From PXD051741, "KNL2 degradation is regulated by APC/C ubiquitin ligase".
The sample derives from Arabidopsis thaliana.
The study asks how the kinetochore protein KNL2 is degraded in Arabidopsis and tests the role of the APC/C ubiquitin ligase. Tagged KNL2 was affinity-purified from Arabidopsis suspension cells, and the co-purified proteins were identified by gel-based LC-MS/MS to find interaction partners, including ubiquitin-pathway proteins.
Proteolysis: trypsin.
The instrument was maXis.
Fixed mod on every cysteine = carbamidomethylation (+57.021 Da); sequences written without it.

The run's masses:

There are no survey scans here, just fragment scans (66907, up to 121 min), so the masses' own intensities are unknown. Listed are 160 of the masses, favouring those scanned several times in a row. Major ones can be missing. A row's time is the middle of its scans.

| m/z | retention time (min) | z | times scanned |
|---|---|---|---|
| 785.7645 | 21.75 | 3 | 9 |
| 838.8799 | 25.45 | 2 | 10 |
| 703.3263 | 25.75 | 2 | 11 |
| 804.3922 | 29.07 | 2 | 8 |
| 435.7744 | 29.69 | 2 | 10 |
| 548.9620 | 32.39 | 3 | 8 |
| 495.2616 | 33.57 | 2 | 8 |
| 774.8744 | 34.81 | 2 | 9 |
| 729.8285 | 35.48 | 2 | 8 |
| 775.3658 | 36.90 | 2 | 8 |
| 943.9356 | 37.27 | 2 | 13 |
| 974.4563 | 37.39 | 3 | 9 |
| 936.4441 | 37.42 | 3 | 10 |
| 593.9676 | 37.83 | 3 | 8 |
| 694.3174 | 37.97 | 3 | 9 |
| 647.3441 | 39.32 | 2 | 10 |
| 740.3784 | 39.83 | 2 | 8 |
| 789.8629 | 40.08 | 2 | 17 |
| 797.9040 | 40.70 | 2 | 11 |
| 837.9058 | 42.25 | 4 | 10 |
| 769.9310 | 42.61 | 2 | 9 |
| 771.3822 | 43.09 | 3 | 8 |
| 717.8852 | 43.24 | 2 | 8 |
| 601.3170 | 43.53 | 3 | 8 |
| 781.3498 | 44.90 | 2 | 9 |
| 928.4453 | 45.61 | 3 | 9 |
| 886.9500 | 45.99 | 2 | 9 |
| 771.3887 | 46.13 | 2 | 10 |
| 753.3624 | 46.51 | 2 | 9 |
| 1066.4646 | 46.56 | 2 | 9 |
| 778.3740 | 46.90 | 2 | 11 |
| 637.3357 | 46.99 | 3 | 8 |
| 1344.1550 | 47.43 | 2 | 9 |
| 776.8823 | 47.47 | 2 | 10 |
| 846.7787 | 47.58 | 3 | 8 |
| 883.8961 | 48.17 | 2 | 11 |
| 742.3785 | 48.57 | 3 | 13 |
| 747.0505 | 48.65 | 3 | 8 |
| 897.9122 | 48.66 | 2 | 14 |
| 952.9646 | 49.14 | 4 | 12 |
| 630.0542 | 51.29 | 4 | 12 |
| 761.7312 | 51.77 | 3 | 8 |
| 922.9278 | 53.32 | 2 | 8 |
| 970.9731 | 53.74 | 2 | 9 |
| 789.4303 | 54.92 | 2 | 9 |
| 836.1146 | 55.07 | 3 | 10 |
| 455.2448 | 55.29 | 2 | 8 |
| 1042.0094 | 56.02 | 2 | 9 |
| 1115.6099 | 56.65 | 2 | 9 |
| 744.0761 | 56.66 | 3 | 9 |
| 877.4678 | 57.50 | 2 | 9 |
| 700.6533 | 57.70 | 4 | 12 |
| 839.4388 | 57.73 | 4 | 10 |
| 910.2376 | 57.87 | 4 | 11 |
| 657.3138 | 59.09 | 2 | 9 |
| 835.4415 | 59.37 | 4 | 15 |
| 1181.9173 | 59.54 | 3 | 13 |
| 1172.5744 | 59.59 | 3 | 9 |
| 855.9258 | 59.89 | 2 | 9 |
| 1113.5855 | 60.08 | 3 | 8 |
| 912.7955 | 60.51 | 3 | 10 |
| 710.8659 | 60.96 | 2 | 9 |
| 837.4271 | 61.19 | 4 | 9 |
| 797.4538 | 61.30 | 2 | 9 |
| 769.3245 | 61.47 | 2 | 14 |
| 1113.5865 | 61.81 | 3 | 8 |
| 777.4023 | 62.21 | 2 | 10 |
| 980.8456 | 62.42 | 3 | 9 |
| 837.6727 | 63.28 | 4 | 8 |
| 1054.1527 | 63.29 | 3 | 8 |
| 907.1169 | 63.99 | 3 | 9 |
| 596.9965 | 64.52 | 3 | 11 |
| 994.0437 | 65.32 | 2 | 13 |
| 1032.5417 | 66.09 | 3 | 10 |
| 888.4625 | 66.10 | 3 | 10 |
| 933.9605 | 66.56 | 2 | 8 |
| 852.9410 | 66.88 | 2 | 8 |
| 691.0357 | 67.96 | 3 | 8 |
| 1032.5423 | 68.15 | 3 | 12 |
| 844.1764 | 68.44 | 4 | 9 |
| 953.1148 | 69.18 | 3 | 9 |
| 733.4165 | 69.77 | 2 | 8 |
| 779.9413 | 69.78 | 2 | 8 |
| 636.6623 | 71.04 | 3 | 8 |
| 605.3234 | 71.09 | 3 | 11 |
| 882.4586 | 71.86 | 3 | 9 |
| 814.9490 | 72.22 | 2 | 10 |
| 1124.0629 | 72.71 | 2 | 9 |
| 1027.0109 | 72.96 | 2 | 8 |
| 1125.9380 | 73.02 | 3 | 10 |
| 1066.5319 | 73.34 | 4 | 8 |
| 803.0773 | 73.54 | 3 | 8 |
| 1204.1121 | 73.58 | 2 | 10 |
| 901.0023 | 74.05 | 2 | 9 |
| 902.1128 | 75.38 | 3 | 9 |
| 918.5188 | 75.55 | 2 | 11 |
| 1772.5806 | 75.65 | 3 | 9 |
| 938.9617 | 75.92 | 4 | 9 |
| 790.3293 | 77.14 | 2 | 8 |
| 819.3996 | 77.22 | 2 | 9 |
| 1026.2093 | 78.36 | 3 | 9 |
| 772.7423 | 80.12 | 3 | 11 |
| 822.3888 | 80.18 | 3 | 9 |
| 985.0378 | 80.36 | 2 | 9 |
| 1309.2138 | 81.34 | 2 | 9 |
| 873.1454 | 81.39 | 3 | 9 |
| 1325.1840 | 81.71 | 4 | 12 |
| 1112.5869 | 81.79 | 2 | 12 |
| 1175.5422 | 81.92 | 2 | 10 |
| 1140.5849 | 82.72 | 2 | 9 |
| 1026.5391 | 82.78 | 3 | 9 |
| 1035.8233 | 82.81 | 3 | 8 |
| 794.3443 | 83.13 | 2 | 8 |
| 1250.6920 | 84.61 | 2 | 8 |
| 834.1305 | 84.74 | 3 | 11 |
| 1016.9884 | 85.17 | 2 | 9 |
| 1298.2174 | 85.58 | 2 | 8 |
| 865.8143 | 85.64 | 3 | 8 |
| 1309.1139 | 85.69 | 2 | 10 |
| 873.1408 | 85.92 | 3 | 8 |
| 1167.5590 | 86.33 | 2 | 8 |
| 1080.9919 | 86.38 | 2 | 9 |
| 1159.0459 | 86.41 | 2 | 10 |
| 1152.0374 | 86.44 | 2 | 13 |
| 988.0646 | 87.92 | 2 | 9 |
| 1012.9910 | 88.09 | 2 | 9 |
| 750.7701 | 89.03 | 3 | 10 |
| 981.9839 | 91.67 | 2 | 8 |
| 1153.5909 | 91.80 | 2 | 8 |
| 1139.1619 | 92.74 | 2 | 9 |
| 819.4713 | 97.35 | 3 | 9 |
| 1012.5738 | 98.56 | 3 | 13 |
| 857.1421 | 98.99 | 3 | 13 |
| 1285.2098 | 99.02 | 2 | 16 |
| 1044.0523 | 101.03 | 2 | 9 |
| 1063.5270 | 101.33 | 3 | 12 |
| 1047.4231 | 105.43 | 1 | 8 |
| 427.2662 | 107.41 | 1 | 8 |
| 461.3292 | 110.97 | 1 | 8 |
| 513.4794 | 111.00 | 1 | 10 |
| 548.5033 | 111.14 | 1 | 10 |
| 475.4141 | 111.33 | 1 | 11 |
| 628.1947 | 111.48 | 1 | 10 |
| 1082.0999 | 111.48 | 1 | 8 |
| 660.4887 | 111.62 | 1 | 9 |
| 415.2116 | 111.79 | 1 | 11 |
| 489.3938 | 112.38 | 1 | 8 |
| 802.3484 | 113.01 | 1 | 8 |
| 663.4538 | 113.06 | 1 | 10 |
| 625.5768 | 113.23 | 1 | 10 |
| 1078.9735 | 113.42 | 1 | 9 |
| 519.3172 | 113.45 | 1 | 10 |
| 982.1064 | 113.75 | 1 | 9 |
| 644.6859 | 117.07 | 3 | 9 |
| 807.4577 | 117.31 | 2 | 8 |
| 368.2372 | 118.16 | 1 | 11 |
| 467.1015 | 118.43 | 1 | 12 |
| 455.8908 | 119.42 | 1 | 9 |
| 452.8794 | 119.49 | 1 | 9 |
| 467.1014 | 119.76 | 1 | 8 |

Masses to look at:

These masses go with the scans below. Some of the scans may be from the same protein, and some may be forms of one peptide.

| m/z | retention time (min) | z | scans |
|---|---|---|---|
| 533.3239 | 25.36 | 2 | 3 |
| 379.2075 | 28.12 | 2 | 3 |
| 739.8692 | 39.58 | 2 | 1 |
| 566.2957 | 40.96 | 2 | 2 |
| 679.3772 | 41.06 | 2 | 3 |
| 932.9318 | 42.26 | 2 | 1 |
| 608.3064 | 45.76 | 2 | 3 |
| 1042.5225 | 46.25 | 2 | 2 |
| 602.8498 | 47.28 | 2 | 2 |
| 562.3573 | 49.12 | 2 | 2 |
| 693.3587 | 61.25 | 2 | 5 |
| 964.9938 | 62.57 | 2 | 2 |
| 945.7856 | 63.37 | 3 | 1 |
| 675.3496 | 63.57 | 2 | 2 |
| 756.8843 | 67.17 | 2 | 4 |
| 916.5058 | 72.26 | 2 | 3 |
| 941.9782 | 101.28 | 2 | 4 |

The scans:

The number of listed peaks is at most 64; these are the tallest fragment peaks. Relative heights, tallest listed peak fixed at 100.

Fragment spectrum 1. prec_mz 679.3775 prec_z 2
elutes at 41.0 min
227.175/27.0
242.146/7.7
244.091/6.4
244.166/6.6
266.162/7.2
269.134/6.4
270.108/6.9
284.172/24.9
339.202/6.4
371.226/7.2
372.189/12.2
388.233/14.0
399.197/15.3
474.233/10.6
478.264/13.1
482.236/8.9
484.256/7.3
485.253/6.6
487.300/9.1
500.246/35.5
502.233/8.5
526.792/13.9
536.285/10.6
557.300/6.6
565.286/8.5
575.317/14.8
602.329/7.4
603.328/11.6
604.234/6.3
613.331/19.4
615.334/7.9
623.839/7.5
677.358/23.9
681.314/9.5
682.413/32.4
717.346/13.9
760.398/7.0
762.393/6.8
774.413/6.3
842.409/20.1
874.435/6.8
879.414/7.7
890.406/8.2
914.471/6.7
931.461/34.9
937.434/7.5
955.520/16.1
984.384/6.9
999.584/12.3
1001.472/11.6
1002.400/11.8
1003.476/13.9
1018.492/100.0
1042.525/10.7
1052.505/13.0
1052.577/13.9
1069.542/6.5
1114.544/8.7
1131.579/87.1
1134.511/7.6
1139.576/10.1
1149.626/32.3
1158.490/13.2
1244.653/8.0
Fragment matches:
y9	1018.492
y10	1131.579
y4	500.246
y8	931.461
b2	227.175
y2	284.172
y5	613.331
y3	399.197
y6-NH3 2+	372.189
y9-NH3	1001.472
y4-H2O	482.236
y10-NH3	1114.544
y11	1244.653
y2-H2O	266.162
int. LLSG	371.226
y6	760.398
y7	874.435
Candidate: ILLSGNFITDHK [99%]
Source protein: Alpha/beta-Hydrolases superfamily protein (MHK10.17, F4IN30)

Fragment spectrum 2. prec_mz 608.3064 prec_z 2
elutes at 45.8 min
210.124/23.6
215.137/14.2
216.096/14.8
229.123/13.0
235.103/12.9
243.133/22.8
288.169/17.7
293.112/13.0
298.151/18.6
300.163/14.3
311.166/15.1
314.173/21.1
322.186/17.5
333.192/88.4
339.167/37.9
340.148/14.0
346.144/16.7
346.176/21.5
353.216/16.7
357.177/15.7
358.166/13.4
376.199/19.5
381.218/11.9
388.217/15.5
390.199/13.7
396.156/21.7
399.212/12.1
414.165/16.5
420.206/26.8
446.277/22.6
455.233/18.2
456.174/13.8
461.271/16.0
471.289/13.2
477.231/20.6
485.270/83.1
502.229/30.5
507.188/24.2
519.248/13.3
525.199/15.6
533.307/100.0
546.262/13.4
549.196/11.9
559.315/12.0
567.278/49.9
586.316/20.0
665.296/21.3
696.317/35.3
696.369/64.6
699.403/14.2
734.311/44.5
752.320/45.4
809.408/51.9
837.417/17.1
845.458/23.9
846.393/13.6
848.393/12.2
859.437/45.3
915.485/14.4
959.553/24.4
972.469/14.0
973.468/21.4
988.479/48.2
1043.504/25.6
Fragment matches:
y4	533.307
y2	333.192
y5	696.369
y7	988.479
b6-H2O	752.320
y6	859.437
b3-H2O	339.167
b4-H2O	502.229
b2-H2O	210.124
y3	446.277
int. YYS-H2O	396.156
b5-H2O	665.296
int. YYS	414.165
b3	357.177
b3-NH3	340.148
int. EYY	456.174
Candidate: QVEYYSLWK [99%]
Source protein: Alpha/beta-Hydrolases superfamily protein (MHK10.17, F4IN30)

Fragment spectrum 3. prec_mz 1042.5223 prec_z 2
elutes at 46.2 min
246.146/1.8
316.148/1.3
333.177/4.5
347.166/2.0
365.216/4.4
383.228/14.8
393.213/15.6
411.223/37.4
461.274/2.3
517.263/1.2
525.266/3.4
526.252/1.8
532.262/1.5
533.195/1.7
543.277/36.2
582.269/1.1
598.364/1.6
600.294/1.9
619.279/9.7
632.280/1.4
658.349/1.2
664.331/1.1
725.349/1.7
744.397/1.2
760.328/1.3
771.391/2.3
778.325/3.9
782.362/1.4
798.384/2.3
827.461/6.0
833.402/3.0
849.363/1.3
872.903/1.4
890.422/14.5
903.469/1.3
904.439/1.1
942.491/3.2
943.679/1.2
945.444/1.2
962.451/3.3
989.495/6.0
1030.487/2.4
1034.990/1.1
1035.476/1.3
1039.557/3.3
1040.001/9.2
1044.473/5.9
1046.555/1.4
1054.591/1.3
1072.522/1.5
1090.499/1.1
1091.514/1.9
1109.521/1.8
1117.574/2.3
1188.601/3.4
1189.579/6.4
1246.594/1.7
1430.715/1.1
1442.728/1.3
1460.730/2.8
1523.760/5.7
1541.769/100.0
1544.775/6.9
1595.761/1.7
Fragment matches: nothing assigned
Candidate: no confident match

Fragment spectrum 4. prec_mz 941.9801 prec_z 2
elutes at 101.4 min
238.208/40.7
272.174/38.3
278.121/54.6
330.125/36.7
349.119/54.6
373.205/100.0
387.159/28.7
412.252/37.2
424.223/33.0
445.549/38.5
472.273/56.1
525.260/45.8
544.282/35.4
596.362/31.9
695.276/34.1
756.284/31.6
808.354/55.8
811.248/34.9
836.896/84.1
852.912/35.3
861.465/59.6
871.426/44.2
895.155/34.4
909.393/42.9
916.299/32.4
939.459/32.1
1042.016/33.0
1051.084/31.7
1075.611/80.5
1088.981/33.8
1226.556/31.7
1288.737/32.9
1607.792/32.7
Fragment matches:
y3	373.205
y7	861.465
y4	472.273
b7	808.354
b8	909.393
b14	1607.792
Candidate: DMSDFLVTILEFVPEK [90%]
Source protein: non-specific serine/threonine protein kinase (AN1_LOCUS14810, A0A654FCV0)

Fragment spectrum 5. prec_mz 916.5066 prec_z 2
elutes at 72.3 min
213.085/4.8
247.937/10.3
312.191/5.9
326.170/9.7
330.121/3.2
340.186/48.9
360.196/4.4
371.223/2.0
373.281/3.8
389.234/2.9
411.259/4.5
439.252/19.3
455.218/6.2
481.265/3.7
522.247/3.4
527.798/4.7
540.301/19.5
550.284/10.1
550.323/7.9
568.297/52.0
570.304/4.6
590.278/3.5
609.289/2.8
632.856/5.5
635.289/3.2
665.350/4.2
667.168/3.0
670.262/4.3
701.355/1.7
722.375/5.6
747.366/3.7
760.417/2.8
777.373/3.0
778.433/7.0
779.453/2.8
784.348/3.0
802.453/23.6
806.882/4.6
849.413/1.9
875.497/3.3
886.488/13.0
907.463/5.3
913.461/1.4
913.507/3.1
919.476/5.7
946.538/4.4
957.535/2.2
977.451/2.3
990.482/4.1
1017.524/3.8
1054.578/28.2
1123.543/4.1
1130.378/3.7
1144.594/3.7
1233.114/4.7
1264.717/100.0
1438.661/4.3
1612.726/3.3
Fragment matches:
y12	1264.717
b5	568.297
int. PLE	340.186
y10	1054.578
y15 2+	802.453
a5	540.301
b4	439.252
y8	886.488
b5-H2O	550.284
b3	326.170
int. PLEPI	550.323
b7	778.433
y12 2+	632.856
y10 2+	527.798
a4	411.259
b9	946.538
b6	665.350
b8	875.497
b7-H2O	760.417
int. PAPDLD	609.289
y9	957.535
Candidate: DLPLEPIPAPDLDSIVK [99%]
Source protein: Probable DEAD-box ATP-dependent RNA helicase 48 (RH48, Q9C8S9)

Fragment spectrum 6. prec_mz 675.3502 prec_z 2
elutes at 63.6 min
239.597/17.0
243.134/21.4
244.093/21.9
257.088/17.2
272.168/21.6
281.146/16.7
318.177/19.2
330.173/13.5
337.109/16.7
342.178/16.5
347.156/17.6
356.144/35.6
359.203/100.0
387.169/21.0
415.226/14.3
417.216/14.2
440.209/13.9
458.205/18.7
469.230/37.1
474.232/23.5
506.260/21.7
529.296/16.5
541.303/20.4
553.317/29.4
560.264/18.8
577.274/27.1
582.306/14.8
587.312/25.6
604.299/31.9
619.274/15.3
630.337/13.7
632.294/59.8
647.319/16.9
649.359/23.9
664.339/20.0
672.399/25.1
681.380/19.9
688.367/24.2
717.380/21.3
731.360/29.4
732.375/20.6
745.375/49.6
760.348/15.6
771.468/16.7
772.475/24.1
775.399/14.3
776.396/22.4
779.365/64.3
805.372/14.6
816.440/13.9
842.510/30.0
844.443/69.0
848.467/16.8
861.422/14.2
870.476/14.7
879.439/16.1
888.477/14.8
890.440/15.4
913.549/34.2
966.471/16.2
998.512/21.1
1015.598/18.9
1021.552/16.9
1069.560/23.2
Fragment matches:
b7	844.443
b6	745.375
b4	469.230
b10	1069.560
y5	506.260
a6	717.380
b9	998.512
y2	281.146
b5	582.306
Candidate: LPEELYVPGAVY [98%]
Source protein: Alpha/beta-Hydrolases superfamily protein (MHK10.17, F4IN30)

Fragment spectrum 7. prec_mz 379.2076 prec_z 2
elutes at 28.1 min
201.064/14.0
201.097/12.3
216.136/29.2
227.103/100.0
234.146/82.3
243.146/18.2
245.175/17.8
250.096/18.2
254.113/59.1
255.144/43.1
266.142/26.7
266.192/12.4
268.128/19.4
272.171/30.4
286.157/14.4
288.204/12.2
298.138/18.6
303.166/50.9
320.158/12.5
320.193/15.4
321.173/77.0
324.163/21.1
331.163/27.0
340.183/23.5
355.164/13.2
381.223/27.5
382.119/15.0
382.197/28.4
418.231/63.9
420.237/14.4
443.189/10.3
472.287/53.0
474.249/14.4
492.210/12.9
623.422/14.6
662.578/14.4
Fragment matches:
b2	227.103
y2	234.146
y4	418.231
y3-H2O	303.166
y2-H2O	216.136
b3	340.183
Candidate: PEIPSSK [90%]
Source protein: Alpha/beta-Hydrolases superfamily protein (MHK10.17, F4IN30)

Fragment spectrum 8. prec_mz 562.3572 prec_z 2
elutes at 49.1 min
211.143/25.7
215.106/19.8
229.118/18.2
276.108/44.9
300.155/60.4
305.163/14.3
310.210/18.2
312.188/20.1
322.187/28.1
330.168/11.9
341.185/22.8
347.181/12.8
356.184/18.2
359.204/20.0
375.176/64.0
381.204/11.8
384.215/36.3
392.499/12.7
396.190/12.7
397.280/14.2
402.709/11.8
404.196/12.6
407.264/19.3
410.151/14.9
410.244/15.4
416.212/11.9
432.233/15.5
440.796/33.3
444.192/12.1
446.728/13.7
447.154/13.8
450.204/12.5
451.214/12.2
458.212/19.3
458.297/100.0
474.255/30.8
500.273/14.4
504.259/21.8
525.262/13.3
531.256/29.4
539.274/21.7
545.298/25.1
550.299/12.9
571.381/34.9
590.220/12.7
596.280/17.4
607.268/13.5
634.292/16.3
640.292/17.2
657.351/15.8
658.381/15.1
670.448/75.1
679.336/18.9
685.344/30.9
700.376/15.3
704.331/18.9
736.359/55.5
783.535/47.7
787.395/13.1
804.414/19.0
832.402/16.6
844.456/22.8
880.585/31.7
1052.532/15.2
Fragment matches:
y4	458.297
y6	670.448
y7	783.535
y5	571.381
y8 2+	440.796
y8	880.585
b4	341.185
int. VPL	310.210
Candidate: SGVPLVLPITK [99%]
Source protein: non-specific serine/threonine protein kinase (AN1_LOCUS14810, A0A654FCV0)

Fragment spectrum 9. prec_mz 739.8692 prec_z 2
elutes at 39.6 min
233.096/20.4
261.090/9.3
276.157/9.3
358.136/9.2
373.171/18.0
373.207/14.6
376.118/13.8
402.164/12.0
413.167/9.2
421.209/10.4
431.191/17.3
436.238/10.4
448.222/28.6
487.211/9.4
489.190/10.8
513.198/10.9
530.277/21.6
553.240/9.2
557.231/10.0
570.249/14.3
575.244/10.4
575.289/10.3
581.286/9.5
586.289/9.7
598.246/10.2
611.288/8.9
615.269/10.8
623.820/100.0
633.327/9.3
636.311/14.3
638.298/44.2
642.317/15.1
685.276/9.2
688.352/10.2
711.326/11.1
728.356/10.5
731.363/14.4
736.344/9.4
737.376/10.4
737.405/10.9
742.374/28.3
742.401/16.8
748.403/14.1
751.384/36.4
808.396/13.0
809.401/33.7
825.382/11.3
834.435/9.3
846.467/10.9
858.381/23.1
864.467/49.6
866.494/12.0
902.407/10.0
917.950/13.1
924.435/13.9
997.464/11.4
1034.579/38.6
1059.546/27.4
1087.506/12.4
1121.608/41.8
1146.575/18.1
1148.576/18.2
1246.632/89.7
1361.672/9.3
Fragment matches:
y8	864.467
y6	638.298
y11	1121.608
y10	1034.579
y7	751.384
parent-NH3 2+	731.363
b7-NH3	711.326
b6	615.269
b7	728.356
y4	436.238
b6-NH3	598.246
b3	358.136
Candidate: NN(deam)QSGILISDSTTK [70%] or N(deam)NQSGILISDSTTK [15%] or NNQ(deam)SGILISDSTTK [5%]
Positional isomers that this scan does not fully resolve.
Source protein: Alpha/beta-Hydrolases superfamily protein (MHK10.17, F4IN30)

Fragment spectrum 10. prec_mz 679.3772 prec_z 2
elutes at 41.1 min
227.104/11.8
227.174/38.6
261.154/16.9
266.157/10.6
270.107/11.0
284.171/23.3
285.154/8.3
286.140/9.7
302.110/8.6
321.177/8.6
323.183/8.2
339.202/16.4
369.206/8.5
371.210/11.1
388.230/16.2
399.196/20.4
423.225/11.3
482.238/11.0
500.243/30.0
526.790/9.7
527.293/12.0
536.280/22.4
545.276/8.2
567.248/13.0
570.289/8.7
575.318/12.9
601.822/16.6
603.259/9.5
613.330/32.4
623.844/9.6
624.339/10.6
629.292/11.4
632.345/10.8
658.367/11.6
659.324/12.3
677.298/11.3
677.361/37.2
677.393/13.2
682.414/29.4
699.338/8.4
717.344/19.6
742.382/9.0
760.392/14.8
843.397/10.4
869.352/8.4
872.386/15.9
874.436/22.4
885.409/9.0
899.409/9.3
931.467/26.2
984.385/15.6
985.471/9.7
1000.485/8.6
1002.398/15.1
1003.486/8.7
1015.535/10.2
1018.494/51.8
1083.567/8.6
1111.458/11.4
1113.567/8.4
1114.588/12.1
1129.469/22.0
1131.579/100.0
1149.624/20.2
Same precursor as scan 1 and at about the same time. The peaks in common include scan 1's y3, y4, y5, y6, y7, y8, y9 and y10.
Fragment matches:
y10	1131.579
y9	1018.494
b2	227.174
y5	613.330
y4	500.243
y8	931.467
y2	284.171
y7	874.436
y3	399.196
y6	760.392
y4-H2O	482.238
y6-H2O	742.382
y9-H2O	1000.485
y10-H2O	1113.567
Candidate: ILLSGNFITDHK [99%]
Source protein: Alpha/beta-Hydrolases superfamily protein (MHK10.17, F4IN30)

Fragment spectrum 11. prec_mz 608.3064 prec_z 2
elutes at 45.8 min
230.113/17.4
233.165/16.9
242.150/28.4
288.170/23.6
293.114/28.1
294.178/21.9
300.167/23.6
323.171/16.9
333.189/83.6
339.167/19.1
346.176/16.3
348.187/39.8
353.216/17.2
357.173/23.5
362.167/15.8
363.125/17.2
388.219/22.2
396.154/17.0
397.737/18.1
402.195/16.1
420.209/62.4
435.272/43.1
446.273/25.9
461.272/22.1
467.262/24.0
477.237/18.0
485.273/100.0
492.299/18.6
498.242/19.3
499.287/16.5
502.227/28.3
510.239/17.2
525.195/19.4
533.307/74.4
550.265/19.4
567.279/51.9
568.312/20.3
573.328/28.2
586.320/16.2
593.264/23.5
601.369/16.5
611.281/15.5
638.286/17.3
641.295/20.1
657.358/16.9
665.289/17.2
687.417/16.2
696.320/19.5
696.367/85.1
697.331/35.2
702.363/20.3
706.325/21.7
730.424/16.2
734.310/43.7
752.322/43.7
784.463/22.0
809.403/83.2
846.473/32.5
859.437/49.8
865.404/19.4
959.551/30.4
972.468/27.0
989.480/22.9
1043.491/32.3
The same precursor as scan 2 and at about the same time. Shared peaks include scan 2's b3, y2, y3, y4, y5 and y6.
Fragment matches:
y5	696.367
y2	333.189
y4	533.307
y6	859.437
b6-H2O	752.322
b4-H2O	502.227
y3	446.273
b3	357.173
int. YSLW	550.265
b7-H2O	865.404
b3-H2O	339.167
b5-H2O	665.289
Candidate: QVEYYSLWK [99%]
Source protein: Alpha/beta-Hydrolases superfamily protein (MHK10.17, F4IN30)

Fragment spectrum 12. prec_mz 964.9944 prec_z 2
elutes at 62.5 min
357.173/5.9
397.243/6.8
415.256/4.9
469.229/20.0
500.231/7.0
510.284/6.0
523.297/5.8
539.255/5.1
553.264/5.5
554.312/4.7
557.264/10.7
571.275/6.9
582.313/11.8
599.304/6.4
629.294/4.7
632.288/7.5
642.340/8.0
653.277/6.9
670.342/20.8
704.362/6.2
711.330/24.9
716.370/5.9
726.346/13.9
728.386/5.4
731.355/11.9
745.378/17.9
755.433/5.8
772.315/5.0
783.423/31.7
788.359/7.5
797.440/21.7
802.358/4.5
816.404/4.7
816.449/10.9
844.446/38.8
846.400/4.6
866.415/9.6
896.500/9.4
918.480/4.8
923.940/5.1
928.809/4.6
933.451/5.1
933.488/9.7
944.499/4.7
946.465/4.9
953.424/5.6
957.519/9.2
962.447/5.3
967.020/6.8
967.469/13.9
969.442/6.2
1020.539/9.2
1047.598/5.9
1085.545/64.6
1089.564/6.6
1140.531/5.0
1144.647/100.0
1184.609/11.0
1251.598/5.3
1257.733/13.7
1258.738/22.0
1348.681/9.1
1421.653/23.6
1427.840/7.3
Relative to scan 6, the neutral mass is about 579.29 Da heavier. Shared peaks include that scan's b4, b5, b6 and b7. Moved by the same mass: scan 6's y5 to 1085.545 (y9 here).
Fragment matches:
y9	1085.545
b7	844.446
b4	469.229
b6	745.378
int. PEELYV	731.355
b5	582.313
y10	1184.609
a7	816.449
int. PEELY	632.288
Candidate: LPEELYVPGAVYYLM(ox)R [90%]
Source protein: Alpha/beta-Hydrolases superfamily protein (MHK10.17, F4IN30)

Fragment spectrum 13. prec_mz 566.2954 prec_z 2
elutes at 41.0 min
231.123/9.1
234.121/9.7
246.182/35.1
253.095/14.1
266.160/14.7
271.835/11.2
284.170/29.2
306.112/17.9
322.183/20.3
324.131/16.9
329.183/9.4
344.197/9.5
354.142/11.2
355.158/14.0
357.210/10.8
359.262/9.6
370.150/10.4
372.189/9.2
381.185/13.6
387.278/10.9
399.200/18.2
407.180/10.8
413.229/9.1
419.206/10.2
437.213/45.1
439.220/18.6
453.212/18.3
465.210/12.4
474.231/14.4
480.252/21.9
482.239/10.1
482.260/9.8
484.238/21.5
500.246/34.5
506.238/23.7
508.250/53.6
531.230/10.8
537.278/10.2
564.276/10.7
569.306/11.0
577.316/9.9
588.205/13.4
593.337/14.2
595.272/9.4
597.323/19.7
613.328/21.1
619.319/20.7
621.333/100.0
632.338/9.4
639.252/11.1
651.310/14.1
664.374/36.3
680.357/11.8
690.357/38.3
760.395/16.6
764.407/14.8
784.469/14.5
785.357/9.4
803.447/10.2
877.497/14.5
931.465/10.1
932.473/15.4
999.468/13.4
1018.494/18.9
Against scan 10, the neutral mass is about 226.16 Da lighter. Recurring here: scan 10's y2, y3, y4, y5, y6, y8 and y9.
Fragment matches:
y4	500.246
y2	284.170
b9-H2O 2+	484.238
y5	613.328
y9	1018.494
y3	399.200
y6	760.395
y2-H2O	266.160
b4-NH3	355.158
y3-H2O	381.185
int. TDH	354.142
y4-H2O	482.239
y8	931.465
b6	632.338
b4	372.189
Candidate: LSGNFITDHK [99%]
Source protein: Alpha/beta-Hydrolases superfamily protein (MHK10.17, F4IN30)

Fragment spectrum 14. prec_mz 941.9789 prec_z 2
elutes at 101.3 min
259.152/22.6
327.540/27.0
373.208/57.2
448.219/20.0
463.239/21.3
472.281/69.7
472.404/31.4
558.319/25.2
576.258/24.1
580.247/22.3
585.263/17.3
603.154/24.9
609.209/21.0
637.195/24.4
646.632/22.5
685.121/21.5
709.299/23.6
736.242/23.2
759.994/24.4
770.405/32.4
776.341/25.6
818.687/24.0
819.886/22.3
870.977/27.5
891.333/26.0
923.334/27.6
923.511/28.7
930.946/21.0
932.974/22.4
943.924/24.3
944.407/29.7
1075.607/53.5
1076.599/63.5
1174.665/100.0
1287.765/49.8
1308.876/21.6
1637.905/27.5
Fragment matches:
y10	1174.665
y4	472.281
y3	373.208
y9	1075.607
y11	1287.765
b6	709.299
parent-H2O 2+	932.974
Candidate: DMSDFLVTILEFVPEK [90%]
Source protein: non-specific serine/threonine protein kinase (AN1_LOCUS14810, A0A654FCV0)

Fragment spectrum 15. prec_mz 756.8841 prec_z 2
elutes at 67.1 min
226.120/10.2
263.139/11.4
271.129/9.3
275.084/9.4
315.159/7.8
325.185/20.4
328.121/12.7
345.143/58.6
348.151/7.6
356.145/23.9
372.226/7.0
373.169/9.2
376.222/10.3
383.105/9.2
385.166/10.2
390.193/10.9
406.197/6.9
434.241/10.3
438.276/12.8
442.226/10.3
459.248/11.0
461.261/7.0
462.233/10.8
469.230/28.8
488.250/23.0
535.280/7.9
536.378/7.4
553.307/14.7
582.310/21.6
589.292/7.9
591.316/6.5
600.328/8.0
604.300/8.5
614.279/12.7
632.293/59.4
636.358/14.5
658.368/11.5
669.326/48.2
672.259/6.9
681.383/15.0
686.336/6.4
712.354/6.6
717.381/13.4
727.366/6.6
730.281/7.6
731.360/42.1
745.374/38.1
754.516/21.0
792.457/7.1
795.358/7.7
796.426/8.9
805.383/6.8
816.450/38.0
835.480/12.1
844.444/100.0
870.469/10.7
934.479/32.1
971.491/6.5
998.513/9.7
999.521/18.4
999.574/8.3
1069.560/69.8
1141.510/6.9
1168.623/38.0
Compared with scan 6, this peptide measures about 163.07 Da heavier. Shared peaks include scan 6's b4, b5, b6, b7, b9 and b10. Moved by the same mass: that scan's y5 to 669.326 (y6 here).
Fragment matches:
b7	844.444
b10	1069.560
int. PEELY	632.293
y2	345.143
y6	669.326
int. PEELYV	731.360
b6	745.374
b11	1168.623
a7	816.450
b4	469.230
int. PEE	356.145
int. PGAVY	488.250
b5	582.310
int. VPGA	325.185
a6	717.381
int. LYV	376.222
int. PGA	226.120
b9	998.513
int. ELY	406.197
b6-H2O	727.366
Candidate: LPEELYVPGAVYY [99%]
Source protein: Alpha/beta-Hydrolases superfamily protein (MHK10.17, F4IN30)

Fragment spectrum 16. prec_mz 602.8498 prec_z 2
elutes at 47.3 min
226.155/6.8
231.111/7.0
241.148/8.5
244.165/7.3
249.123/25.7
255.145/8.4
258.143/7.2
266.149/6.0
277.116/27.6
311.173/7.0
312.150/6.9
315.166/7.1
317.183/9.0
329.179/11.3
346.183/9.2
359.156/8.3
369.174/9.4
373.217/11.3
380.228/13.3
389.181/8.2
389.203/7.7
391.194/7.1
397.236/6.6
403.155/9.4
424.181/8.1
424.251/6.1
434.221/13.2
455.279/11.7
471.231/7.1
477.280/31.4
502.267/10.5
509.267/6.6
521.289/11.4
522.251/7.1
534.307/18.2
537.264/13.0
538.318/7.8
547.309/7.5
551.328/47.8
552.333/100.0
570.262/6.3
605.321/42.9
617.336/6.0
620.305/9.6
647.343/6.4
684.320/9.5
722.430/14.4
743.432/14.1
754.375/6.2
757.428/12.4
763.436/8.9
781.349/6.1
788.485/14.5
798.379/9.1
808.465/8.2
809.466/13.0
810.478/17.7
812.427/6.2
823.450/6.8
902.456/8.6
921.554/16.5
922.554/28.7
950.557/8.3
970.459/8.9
Fragment matches:
b3	329.179
y7-H2O 2+	373.217
y7	763.436
y2	244.165
b3-H2O	311.173
b3-NH3	312.150
y2-H2O	226.155
b4-H2O	424.251
Candidate: QSLLFSATIPK [90%]
Source protein: Probable DEAD-box ATP-dependent RNA helicase 48 (RH48, Q9C8S9) (or a close relative)

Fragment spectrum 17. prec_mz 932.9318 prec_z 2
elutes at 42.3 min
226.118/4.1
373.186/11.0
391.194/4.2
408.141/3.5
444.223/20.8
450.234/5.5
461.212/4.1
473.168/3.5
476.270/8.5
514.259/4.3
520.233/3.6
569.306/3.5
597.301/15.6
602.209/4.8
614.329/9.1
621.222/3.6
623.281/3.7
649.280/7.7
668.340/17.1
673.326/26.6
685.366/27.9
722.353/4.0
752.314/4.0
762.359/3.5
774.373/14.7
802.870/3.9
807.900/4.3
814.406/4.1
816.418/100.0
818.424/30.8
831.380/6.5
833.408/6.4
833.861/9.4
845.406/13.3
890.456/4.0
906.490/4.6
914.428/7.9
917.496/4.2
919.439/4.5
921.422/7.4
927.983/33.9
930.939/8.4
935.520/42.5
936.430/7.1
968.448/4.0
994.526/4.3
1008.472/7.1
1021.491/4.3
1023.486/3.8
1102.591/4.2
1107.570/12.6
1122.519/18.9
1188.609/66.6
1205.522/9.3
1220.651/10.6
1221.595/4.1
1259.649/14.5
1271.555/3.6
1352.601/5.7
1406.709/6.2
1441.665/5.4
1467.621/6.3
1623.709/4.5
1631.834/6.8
Fragment matches:
b8	774.373
y3-H2O	373.186
y15 2+	833.861
y11	1205.522
y5	649.280
y7	833.408
y13	1467.621
y12	1352.601
y3	391.194
y4	520.233
y6	762.359
Candidate: VVAQDFGGEEALEESER [90%]
Source protein: non-specific serine/threonine protein kinase (AN1_LOCUS14810, A0A654FCV0)
Apparently also in the isolation window: SLGYGYVNYATPQDASR (2+), giving y6 673.326, y8 845.406, y9 1008.472, y10 1122.519, y13 1441.665

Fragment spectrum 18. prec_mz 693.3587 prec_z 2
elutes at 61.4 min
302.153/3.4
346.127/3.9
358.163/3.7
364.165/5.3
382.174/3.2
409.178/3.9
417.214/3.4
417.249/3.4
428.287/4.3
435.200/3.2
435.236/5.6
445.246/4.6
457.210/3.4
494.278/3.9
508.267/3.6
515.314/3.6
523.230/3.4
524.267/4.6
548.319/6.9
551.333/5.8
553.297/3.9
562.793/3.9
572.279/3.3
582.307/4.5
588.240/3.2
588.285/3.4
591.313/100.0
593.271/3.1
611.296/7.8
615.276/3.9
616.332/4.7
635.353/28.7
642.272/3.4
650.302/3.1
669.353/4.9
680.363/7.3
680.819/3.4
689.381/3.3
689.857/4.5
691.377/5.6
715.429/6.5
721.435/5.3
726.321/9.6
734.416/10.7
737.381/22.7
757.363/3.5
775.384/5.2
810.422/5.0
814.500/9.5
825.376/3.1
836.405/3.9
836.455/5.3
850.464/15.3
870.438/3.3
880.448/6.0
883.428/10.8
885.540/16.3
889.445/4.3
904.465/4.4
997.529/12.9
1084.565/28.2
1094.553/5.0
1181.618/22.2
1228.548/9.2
Fragment matches:
y10 2+	591.313
y9	1084.565
y6	737.381
y10	1181.618
y7	850.464
y8	997.529
int. PSFI	445.246
y10-H2O 2+	582.307
b3	302.153
Candidate: GFPSFINESIFK [90%]
Source protein: Alpha/beta-Hydrolases superfamily protein (MHK10.17, F4IN30)

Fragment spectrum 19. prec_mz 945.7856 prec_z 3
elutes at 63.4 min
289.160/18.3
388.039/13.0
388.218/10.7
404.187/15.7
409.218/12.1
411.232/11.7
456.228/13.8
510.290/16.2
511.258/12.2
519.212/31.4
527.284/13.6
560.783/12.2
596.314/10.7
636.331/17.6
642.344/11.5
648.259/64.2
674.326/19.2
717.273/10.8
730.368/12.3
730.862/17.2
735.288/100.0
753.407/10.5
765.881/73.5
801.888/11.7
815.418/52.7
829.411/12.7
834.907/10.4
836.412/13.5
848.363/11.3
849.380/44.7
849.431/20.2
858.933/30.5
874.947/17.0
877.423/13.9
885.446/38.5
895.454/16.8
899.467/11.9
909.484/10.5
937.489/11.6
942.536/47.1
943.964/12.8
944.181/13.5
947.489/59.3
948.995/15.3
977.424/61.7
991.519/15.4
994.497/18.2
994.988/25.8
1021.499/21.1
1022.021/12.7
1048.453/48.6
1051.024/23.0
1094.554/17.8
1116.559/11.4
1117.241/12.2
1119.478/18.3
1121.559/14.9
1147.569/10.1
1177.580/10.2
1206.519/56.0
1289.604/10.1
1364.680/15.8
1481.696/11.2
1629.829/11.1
Fragment matches:
y6	735.288
b14 2+	765.881
y5	648.259
y8	977.424
y11	1206.519
b15 2+	815.418
y9	1048.453
b17-H2O 2+	885.446
y4	519.212
b16 2+	858.933
b20 2+	1051.024
y10	1119.478
y2	289.160
b19 2+	994.497
b21 2+	1094.554
int. PELAV	510.290
y3	404.187
b13 2+	730.368
b10 2+	560.783
y7	848.363
b15	1629.829
y6-H2O	717.273
Candidate: GPALELTHWDPELAVSAAELSEDDNR [99%]
Source protein: Protein WHAT'S THIS FACTOR 1 homolog, chloroplastic (At4g01037, A0MFS5)

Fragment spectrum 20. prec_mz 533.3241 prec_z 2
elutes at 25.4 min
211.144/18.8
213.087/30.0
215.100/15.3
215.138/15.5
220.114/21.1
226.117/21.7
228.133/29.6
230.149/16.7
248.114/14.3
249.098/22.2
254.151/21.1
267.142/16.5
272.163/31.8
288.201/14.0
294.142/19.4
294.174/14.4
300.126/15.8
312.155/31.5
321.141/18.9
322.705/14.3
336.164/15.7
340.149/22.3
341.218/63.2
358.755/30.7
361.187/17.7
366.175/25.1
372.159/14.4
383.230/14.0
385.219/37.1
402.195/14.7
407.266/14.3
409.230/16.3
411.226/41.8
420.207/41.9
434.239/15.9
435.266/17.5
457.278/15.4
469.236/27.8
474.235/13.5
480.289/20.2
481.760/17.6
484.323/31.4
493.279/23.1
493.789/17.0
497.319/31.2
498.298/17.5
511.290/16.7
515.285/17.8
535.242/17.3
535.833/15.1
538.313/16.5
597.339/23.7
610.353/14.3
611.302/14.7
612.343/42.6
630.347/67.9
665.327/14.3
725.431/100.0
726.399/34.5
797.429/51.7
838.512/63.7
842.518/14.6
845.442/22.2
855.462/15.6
Fragment matches:
b6	725.431
y7	838.512
b3	341.218
y5	612.343
int. IDR	385.219
y4	497.319
b2	228.133
y4-NH3	480.289
Candidate: NLIIDRPPK [99%]
Source protein: Protein WHAT'S THIS FACTOR 1 homolog, chloroplastic (At4g01037, A0MFS5)

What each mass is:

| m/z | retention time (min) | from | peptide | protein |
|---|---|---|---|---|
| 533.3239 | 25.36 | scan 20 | NLIIDRPPK | At4g01037 |
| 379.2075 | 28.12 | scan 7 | PEIPSSK | MHK10.17 |
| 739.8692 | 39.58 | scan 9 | NN(deam)QSGILISDSTTK (site uncertain) | MHK10.17 |
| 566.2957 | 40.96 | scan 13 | LSGNFITDHK | MHK10.17 |
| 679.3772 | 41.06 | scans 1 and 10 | ILLSGNFITDHK | MHK10.17 |
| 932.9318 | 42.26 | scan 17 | VVAQDFGGEEALEESER | non-specific serine/threonine protein kinase (A0A654FCV0) |
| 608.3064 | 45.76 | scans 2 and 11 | QVEYYSLWK | MHK10.17 |
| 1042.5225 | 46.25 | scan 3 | unknown | - |
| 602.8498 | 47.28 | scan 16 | QSLLFSATIPK | RH48 (or a close relative) |
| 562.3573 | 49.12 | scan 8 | SGVPLVLPITK | non-specific serine/threonine protein kinase (A0A654FCV0) |
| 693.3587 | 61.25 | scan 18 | GFPSFINESIFK | MHK10.17 |
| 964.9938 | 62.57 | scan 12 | LPEELYVPGAVYYLM(ox)R | MHK10.17 |
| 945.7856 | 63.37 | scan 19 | GPALELTHWDPELAVSAAELSEDDNR | At4g01037 |
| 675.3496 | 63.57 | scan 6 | LPEELYVPGAVY | MHK10.17 |
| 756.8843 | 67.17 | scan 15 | LPEELYVPGAVYY | MHK10.17 |
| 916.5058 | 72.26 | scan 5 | DLPLEPIPAPDLDSIVK | RH48 |
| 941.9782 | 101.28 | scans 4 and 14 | DMSDFLVTILEFVPEK | non-specific serine/threonine protein kinase (A0A654FCV0) |

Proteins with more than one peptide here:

- Scans 1, 2, 6, 7, 9, 10, 11, 12, 13, 15 and 18: 9 peptides of Alpha/beta-Hydrolases superfamily protein (MHK10.17, F4IN30). These scans cover residues 438-458, 463-478, 491-499, 509-520 and 534-545 of its 546 residues.
- Scans 4, 8, 14 and 17: 3 peptides of non-specific serine/threonine protein kinase (AN1_LOCUS14810, A0A654FCV0). These scans cover residues 197-207, 244-260 and 453-468 of its 549 residues.
- Scans 5 and 16: 2 peptides of Probable DEAD-box ATP-dependent RNA helicase 48 (RH48, Q9C8S9). These scans cover residues 517-527 and 704-720 of its 798 residues. 1 of the peptides could also come from a close relative.
- Scans 19 and 20: 2 peptides of Protein WHAT'S THIS FACTOR 1 homolog, chloroplastic (At4g01037, A0MFS5). These scans cover residues 233-258 and 266-274 of its 528 residues.